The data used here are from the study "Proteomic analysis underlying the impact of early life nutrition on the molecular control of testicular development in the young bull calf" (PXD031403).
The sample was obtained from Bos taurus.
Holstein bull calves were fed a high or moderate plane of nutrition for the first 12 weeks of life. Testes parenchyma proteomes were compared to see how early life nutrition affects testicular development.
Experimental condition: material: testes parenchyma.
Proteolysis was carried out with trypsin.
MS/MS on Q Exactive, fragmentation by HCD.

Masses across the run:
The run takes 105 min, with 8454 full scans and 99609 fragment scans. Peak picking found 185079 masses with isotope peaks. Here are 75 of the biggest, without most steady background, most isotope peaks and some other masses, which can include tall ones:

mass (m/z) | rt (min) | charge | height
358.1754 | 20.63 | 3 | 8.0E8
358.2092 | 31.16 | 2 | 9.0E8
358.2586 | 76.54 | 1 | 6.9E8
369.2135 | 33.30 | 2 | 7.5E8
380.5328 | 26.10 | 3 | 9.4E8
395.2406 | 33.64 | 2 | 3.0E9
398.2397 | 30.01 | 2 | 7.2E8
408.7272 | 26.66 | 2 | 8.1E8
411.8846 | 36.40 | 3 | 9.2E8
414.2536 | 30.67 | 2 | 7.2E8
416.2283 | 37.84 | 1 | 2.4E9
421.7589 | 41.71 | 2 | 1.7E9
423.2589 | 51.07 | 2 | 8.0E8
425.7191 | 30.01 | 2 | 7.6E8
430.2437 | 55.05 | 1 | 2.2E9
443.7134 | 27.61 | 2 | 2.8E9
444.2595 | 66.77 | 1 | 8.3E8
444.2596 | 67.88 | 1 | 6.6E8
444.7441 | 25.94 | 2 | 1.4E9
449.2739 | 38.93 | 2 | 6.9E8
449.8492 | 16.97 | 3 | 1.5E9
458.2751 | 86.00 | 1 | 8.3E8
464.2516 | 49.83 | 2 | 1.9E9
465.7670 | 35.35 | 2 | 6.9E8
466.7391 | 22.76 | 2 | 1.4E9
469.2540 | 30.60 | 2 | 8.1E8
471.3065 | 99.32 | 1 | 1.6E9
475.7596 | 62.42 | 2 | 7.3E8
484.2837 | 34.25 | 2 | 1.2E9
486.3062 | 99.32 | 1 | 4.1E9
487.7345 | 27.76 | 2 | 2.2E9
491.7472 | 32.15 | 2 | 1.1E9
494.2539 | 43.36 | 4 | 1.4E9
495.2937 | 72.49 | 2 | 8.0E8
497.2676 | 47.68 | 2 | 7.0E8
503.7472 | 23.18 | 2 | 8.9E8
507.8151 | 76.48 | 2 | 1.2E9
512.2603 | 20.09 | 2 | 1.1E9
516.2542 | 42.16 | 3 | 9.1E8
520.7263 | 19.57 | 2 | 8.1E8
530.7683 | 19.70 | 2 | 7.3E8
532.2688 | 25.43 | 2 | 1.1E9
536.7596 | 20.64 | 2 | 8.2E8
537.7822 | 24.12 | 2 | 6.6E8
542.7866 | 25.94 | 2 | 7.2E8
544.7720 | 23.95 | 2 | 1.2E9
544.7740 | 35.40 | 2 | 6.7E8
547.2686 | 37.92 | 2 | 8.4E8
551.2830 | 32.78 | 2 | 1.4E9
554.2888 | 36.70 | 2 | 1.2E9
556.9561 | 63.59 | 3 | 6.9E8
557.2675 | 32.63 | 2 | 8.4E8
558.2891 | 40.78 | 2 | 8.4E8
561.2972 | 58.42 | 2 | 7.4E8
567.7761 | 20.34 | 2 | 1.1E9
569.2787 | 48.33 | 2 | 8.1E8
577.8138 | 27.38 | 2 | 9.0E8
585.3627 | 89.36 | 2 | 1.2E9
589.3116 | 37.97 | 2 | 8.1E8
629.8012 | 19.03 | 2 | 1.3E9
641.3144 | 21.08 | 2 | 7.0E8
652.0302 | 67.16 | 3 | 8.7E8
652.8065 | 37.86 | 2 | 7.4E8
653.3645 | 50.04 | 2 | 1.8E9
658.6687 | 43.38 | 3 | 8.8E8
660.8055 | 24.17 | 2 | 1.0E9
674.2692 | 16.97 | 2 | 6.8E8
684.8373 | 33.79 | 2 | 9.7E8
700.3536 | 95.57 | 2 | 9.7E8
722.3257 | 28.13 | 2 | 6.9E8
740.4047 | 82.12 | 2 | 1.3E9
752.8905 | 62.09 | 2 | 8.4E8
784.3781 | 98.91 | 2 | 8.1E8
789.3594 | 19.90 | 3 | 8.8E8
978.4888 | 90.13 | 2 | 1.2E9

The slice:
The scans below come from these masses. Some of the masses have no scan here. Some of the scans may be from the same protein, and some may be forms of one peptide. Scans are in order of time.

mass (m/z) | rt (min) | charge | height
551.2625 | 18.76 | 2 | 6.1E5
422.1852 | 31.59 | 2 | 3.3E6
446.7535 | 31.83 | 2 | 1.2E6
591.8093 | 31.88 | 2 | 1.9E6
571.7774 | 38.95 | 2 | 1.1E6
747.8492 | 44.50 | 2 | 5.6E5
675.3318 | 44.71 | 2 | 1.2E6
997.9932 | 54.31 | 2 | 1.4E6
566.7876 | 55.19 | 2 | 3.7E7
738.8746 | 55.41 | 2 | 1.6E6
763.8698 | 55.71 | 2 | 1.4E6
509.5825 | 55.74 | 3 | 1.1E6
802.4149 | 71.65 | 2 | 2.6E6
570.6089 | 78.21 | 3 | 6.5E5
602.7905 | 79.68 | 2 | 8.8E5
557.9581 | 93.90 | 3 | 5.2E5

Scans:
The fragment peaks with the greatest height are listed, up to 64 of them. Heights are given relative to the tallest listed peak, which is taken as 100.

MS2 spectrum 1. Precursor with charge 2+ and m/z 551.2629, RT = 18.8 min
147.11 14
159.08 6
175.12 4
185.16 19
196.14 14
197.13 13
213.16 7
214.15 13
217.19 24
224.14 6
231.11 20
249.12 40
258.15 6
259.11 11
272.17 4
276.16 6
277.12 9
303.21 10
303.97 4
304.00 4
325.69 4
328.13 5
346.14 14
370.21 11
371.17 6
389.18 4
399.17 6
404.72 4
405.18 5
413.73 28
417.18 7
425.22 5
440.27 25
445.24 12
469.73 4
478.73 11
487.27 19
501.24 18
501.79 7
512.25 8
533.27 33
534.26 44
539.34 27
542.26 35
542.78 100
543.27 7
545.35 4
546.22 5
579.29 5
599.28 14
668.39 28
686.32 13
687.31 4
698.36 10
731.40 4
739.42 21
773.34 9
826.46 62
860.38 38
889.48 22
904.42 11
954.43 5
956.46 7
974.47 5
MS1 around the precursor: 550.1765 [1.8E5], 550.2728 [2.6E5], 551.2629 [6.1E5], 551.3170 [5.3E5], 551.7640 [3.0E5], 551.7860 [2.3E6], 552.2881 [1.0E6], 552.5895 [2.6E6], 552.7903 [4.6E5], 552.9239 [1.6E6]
Hits:
#1 QLSSSSSYSR: 0.99
What each peak is: y8 at 860.38, precursor-H2O^2 at 542.26, y5 at 599.28, a2 at 214.15, y6 at 686.32, y7 at 773.34, y4 at 512.25, b2-H2O at 224.14, y3 at 425.22, y1 at 175.12

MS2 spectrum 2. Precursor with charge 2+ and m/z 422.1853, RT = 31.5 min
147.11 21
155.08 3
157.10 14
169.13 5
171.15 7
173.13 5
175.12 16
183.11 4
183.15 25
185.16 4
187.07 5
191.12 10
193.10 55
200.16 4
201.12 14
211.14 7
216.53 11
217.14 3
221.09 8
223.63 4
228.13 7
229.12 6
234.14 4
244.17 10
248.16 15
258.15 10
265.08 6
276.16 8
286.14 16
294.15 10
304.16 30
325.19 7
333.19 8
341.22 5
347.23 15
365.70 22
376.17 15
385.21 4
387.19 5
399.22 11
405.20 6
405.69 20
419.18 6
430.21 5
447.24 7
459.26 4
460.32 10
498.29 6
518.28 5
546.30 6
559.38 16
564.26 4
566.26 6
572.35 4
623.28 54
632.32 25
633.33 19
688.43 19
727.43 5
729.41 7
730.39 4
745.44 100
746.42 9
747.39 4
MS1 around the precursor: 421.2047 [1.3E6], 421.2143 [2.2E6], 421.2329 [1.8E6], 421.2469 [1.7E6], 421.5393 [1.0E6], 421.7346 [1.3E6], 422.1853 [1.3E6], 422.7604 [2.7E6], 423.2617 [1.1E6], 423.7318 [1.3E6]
Hits:
#1 GYGFDER: 0.99
What each peak is: a2 at 193.10, y5 at 623.28, y2 at 304.16, y1 at 175.12, b2 at 221.09, y4 at 566.26
Likely interfering peptide: NPSVNWK, 2+, precursor 422.72. Ions: y1 at 147.11, y2 at 333.19, y3 at 447.24, y4 at 546.30, y5 at 633.33, y6 at 730.39

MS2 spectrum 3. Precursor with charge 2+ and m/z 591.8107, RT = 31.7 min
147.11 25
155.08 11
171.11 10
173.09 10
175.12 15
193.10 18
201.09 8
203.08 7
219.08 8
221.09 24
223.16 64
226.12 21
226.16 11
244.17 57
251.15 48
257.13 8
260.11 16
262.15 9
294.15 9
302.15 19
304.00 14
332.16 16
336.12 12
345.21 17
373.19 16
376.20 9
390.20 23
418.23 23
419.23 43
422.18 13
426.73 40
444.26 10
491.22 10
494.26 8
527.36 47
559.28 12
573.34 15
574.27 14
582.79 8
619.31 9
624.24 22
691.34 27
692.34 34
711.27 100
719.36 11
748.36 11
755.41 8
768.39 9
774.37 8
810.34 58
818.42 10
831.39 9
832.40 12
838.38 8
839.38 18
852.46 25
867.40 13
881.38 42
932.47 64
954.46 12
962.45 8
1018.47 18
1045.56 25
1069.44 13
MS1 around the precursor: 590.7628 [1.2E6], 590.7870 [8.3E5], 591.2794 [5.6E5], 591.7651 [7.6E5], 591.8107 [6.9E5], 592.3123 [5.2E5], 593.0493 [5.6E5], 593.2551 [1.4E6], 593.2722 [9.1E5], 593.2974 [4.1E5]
Hits:
#1 HINVTIDGGEK: 0.99
What each peak is: a2 at 223.16, y9 at 932.47, b2 at 251.15, y10 at 1045.56, y1 at 147.11, y4 at 390.20, y7 at 719.36, y8 at 818.42

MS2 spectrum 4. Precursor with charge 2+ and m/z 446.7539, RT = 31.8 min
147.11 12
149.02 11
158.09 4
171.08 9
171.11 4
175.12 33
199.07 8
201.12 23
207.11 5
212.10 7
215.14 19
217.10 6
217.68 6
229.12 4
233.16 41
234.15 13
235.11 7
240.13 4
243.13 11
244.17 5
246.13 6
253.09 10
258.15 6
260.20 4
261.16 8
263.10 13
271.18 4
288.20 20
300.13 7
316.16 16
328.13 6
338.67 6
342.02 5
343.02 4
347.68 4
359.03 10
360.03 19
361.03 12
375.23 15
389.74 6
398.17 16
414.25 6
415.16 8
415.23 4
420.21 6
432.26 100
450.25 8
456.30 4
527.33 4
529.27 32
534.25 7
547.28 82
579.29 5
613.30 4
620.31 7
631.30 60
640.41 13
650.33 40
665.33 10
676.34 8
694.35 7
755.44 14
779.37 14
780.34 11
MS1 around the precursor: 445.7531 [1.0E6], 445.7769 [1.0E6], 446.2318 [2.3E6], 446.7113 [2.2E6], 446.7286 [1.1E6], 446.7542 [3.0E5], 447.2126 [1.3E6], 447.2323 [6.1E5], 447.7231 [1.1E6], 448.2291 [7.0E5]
Hits:
#1 HDLAPALR: 0.90
What each peak is: y1 at 175.12, y2 at 288.20, y7 at 755.44, y6 at 640.41, b2 at 253.09, y5 at 527.33, y2-NH3 at 271.18, y1-NH3 at 158.09, y4 at 456.30

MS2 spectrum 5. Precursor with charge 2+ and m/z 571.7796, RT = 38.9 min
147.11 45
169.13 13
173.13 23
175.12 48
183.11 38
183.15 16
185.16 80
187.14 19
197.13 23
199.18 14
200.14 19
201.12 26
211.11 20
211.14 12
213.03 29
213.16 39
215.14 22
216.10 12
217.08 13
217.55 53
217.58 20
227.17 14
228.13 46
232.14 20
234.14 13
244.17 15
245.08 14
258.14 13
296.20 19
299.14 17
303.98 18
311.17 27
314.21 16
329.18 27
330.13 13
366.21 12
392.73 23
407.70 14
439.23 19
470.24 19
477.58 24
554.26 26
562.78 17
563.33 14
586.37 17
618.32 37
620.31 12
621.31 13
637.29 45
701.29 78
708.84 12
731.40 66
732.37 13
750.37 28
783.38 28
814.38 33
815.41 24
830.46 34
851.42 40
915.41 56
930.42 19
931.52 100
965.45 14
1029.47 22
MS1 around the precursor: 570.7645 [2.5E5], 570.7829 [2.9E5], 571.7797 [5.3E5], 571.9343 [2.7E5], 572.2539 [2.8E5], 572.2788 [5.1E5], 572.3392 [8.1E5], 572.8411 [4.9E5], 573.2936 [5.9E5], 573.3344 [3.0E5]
Hits:
#1 LNTIM(+15.99)DYTR: 0.99
What each peak is: y5 at 701.29, y7 at 915.41, y1 at 175.12, b2 at 228.13, y5-CH4SO at 637.29, y7-CH4SO at 851.42, y6 at 814.38, b3-H2O at 311.17, b3 at 329.18, y4 at 554.26, y8 at 1029.47, b2-NH3 at 211.11, y3 at 439.23, a2 at 200.14, precursor-H2O^2 at 562.78
Likely interfering peptide: VLTVINQTQK, 2+, precursor 572.34. Ions: y1 at 147.11, b2 at 213.16, b3 at 314.21, y5 at 618.32, y6 at 731.40, y8 at 931.52

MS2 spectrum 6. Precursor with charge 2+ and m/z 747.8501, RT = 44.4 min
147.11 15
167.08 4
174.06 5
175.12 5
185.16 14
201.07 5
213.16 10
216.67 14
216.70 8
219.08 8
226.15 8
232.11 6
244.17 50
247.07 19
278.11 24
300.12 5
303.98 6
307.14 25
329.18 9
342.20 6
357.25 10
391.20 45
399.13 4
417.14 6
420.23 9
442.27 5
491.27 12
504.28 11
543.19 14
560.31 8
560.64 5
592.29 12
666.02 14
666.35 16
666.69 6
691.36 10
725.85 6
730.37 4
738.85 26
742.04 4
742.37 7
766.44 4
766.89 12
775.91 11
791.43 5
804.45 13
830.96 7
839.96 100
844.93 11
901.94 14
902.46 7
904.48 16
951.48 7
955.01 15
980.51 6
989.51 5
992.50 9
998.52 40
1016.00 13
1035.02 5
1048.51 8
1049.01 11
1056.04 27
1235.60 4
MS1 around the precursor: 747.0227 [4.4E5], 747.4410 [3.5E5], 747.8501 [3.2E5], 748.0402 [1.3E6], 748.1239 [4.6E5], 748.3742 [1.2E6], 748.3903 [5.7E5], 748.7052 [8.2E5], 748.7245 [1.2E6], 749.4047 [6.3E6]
Hits:
#1 QMENGMLVTDTAGK: 0.90
What each peak is: precursor-H2O^2 at 738.85, y1 at 147.11, b5-NH3 at 543.19, y8 at 804.45, y6 at 592.29, y7 at 691.36, y10 at 992.50, a2 at 232.11, y12 at 1235.60

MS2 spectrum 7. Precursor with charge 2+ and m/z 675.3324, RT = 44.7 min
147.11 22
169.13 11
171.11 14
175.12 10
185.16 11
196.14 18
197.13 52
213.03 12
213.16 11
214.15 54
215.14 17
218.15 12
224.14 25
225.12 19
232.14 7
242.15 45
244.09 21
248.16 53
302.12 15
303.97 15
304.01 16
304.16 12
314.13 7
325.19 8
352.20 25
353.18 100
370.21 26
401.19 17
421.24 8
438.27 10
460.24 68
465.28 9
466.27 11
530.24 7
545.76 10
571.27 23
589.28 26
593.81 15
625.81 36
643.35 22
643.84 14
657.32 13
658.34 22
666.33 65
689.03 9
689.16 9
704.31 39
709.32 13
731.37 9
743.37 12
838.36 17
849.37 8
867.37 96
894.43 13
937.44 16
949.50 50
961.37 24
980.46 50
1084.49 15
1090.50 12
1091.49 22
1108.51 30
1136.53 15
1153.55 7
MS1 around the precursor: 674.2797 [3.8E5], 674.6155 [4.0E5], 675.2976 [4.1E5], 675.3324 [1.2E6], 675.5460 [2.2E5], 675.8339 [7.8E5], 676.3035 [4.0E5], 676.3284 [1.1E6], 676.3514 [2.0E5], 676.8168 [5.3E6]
Hits:
#1 QLQIYDEPDTK: 0.99
What each peak is: b3-NH3 at 353.18, y7 at 867.37, y4 at 460.24, precursor-H2O^2 at 666.33, a2 at 214.15, y2 at 248.16, y8 at 980.46, b2 at 242.15, y6 at 704.31, y9 at 1108.51, y5 at 589.28, b3 at 370.21, b3-H2O at 352.20, b2-H2O at 224.14, y5-H2O at 571.27, y9-NH3 at 1091.49, y1 at 147.11, b2-NH3 at 225.12, b9-H2O at 1084.49, b6-H2O at 743.37, y9-H2O at 1090.50, y9-H2O^2 at 545.76, b4-H2O at 465.28, y7-H2O at 849.37, int(PDT) at 314.13

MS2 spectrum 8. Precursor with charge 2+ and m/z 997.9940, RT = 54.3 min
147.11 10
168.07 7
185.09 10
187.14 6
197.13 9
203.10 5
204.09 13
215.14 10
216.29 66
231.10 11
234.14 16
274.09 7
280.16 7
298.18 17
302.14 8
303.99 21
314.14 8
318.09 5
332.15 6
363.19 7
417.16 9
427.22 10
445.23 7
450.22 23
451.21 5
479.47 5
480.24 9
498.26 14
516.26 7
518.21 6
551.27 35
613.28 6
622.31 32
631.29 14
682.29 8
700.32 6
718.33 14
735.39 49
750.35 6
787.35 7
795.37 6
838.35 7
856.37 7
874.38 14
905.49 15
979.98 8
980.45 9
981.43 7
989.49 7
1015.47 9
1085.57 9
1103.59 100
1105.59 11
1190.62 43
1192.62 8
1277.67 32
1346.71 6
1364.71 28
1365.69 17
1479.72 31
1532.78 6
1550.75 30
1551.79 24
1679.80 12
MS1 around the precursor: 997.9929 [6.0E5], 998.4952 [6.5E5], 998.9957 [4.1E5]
Hits:
#1 LTTEADSSSPTGILATSESK: 0.99
What each peak is: y11 at 1103.59, y7 at 735.39, y12 at 1190.62, y5 at 551.27, y6 at 622.31, y13 at 1277.67, y15 at 1479.72, y16 at 1550.75, y14 at 1364.71, y4 at 450.22, b3-H2O at 298.18, y2 at 234.14, y9 at 905.49, b6 at 631.29, b9-H2O at 874.38, b7 at 718.33, b5-H2O at 498.26, y17 at 1679.80, int(TE) at 231.10, b4-H2O at 427.22, int(SP) at 185.09, b2 at 215.14, y1 at 147.11, y11-H2O at 1085.57, int(TEAD) at 417.16, b2-H2O at 197.13, int(TEA) at 302.14, precursor-NH3^2 at 989.49, b4 at 445.23, b5 at 516.26, b8-H2O at 787.35, y3 at 363.19, a2 at 187.14, b7-H2O at 700.32, b6-H2O at 613.28, y14-H2O at 1346.71, int(TT) at 203.10

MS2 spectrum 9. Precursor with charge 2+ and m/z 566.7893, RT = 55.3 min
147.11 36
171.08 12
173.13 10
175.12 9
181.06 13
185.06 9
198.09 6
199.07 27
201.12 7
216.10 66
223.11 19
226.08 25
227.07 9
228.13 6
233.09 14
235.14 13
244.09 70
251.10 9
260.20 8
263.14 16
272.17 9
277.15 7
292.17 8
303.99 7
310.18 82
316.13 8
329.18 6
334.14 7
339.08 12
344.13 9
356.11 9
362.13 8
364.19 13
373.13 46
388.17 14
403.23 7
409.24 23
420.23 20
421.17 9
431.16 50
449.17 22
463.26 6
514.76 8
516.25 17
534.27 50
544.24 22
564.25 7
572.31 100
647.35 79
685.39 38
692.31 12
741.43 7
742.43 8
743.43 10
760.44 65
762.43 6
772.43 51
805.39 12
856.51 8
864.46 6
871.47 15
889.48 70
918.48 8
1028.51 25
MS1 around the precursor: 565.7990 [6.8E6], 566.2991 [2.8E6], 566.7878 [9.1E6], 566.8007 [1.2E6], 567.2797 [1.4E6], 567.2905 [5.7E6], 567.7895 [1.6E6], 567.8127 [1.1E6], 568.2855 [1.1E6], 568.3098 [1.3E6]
Hits:
#1 NEEILNC(+57.02)LK: 0.99
What each peak is: y5 at 647.35, b2 at 244.09, y7 at 889.48, a2 at 216.10, y6 at 760.44, y4 at 534.27, b3 at 373.13, y1 at 147.11, b2-H2O at 226.08, y3 at 420.23, y7-H2O at 871.47, int(LNC(+57.02)) at 388.17, b2-NH3 at 227.07, b3-NH3 at 356.11, y2 at 260.20, int(LN) at 228.13

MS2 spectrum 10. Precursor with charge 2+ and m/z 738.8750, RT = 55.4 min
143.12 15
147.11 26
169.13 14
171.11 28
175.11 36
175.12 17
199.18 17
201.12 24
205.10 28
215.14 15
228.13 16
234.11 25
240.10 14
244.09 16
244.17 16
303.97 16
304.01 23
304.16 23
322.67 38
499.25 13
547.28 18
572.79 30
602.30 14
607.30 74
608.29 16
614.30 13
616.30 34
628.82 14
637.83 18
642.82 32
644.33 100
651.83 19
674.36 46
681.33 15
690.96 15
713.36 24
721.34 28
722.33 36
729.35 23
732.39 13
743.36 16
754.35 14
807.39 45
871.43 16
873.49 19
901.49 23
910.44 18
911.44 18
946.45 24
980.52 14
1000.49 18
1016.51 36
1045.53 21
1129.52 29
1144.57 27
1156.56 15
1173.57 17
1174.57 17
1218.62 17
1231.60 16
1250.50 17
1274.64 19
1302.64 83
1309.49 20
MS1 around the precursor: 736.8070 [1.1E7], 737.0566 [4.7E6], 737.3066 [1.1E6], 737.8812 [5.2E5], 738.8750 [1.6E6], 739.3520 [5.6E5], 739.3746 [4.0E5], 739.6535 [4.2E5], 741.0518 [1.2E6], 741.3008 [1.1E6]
Hits:
#1 FGVQVDRVDQSAVG: 0.99
What each peak is: b12 at 1302.64, b11-H2O^2 at 607.30, b9 at 1016.51, y2 at 175.11, b11^2 at 616.30, b12-H2O^2 at 642.82, b10^2 at 572.79, b2 at 205.10, b10 at 1144.57, y9 at 946.45, b3 at 304.16, b8 at 901.49, y10 at 1045.53, b12^2 at 651.83, a8 at 873.49, a12 at 1274.64, y11 M+1 at 1174.57, y11 at 1173.57, y3-H2O at 228.13, b11 at 1231.60, y11-NH3 at 1156.56

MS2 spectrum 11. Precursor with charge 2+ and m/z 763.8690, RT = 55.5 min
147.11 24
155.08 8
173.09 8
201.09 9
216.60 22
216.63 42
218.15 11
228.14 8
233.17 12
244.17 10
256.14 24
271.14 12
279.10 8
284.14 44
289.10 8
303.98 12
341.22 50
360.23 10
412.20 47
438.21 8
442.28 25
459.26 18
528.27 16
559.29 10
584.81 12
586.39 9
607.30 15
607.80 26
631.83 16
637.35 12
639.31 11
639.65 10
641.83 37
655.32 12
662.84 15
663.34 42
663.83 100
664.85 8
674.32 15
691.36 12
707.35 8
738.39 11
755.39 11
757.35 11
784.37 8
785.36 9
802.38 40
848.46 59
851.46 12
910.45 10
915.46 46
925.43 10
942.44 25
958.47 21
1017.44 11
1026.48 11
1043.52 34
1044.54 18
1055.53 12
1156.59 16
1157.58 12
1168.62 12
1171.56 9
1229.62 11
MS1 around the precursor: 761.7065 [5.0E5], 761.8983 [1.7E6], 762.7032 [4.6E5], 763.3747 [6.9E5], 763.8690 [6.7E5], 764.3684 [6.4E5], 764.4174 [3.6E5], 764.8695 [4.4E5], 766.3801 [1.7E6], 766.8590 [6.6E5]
Hits:
#1 EAPWQIQDM(+15.99)APPK: 0.99
What each peak is: y11^2 at 663.83, y3 at 341.22, int(PWQ) at 412.20, y8 at 915.46, y7 at 802.38, y9 at 1043.52, y1 at 147.11, y11-CH4SO^2 at 631.83, y6 at 674.32, y11-NH3^2 at 655.32, y8-CH4SO at 851.46, y5 at 559.29, y2 at 244.17, b2 at 201.09, y7-H2O at 784.37, a2 at 173.09, b6-H2O at 707.35

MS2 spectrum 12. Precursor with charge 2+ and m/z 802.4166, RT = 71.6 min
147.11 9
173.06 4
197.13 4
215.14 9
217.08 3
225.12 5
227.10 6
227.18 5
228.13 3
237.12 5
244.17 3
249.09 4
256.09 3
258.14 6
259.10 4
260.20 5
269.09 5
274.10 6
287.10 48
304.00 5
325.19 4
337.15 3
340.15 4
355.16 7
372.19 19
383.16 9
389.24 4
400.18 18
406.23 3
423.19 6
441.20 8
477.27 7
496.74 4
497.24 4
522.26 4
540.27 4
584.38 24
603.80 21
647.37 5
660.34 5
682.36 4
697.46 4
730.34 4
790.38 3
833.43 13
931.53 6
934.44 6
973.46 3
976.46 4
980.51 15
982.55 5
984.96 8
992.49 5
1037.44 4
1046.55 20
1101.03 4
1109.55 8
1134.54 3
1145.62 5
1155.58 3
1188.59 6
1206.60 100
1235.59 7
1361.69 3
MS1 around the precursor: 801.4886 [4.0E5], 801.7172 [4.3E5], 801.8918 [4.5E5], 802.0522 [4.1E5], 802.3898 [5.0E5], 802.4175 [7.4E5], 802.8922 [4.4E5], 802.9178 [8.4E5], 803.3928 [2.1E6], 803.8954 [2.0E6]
Hits:
#1 ELDTVDSM(+15.99)IPQVIK: 0.99
What each peak is: y5 at 584.38, y9 at 1046.55, a2 at 215.14, y1 at 147.11, b4-H2O at 441.20, y8 at 931.53, y9-CH4SO at 982.55, y2 at 260.20, b2-H2O at 225.12, y10 at 1145.62, y6 at 697.46, b3-H2O at 340.15, b5-H2O at 540.27, y12 at 1361.69

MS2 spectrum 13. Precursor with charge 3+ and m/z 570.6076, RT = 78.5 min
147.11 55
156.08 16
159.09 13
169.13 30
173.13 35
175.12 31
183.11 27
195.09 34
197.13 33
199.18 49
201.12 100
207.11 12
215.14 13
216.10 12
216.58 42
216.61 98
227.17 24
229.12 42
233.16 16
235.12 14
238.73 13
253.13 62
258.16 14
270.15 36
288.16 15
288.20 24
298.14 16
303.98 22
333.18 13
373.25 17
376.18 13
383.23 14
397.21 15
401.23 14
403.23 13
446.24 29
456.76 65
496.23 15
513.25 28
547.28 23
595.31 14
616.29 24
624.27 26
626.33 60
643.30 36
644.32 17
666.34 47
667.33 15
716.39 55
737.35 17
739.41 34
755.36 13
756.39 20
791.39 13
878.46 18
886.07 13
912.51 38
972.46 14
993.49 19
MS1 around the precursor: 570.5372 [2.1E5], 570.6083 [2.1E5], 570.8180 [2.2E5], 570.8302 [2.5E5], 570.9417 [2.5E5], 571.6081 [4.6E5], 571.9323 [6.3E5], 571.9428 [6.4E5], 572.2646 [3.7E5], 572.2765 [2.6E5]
Hits: unidentified

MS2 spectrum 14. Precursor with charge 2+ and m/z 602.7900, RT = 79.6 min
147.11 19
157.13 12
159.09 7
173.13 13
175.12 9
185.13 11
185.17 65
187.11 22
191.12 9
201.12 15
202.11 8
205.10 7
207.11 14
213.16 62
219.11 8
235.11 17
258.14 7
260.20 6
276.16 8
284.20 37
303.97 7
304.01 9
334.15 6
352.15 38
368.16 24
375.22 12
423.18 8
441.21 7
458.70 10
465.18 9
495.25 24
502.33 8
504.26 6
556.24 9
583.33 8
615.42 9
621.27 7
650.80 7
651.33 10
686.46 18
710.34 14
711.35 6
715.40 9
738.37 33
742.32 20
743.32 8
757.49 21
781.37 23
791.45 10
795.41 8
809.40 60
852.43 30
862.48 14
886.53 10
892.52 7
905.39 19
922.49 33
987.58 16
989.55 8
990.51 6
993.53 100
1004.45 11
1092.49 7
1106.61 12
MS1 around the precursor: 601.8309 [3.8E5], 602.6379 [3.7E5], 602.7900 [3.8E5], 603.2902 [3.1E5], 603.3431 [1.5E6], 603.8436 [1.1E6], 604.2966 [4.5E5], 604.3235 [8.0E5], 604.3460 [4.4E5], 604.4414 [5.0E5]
Hits:
#1 LSVYWDYMK: 0.90
What each peak is: y5 at 742.32, y6 at 905.39, y1 at 147.11, b2 at 201.12, a2 at 173.13, y7 at 1004.45, y4 at 556.24, immonium W at 159.09, y3 at 441.21
Likely interfering peptide: VLALASFEVEK, 2+, precursor 603.34. Ions: b2 at 213.16, y2 at 276.16, b3 at 284.20, y3 at 375.22, y4 at 504.26, y6 at 738.37, y7 at 809.40, y8 at 922.49, y9 at 993.53, y10 at 1106.61

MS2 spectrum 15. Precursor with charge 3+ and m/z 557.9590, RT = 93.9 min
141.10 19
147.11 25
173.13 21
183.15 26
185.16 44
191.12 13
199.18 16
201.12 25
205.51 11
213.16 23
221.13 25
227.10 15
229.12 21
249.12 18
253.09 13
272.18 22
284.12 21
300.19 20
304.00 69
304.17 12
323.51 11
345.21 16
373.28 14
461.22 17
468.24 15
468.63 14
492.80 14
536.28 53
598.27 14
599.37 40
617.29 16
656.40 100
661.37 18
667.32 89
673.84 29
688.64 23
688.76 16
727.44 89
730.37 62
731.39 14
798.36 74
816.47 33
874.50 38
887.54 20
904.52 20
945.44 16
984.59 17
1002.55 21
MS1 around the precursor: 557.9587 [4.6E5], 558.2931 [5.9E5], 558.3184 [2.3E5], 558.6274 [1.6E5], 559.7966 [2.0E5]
Hits:
#1 AVHDLMMFAGPEILK: 0.99
What each peak is: y6 at 656.40, y7 at 727.44, b6 at 667.32, b7 at 798.36, b5 at 536.28, y5 at 599.37, y8 at 874.50, y12-H2O^2 at 673.84, int(DL-CO) at 201.12, y1 at 147.11, int(GPE) at 284.12, int(DL) at 229.12, y5^2 at 300.19, b8 at 945.44, int(PE) at 227.10, y3 at 373.28, int(HD) at 253.09

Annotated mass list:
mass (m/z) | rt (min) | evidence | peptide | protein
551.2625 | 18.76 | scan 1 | QLSSSSSYSR | ABCC1
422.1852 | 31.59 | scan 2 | GYGFDER | ENTPD2
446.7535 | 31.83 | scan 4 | HDLAPALR | FHOD1
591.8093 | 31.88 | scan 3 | HINVTIDGGEK | ABCC1
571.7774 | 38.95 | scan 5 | LNTIM(+15.99)DYTR | ABCC1
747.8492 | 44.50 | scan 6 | QMENGMLVTDTAGK | ABCC1
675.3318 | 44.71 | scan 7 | QLQIYDEPDTK | AKAP8
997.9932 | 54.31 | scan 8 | LTTEADSSSPTGILATSESK | SHTN1
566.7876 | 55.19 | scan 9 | NEEILNC(+57.02)LK | GPX1
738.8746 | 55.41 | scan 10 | FGVQVDRVDQSAVG | CTTN
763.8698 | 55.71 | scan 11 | EAPWQIQDM(+15.99)APPK | ABCC1
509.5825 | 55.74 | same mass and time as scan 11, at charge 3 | EAPWQIQDM(+15.99)APPK | ABCC1
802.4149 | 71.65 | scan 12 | ELDTVDSM(+15.99)IPQVIK | ABCC1
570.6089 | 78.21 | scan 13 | unknown | -
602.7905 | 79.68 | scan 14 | LSVYWDYMK | ABCC1
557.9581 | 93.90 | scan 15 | AVHDLMMFAGPEILK | ABCC1

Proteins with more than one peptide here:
- Scans 1, 3, 5, 6, 11, 12, 14 and 15: 8 peptides of Multidrug resistance-associated protein 1 (ABCC1, Q8HXQ5). These scans cover residues 333-347, 895-908, 913-922, 959-967, 1078-1091, 1272-1284, 1311-1321 and 1487-1495 of its 1530 residues.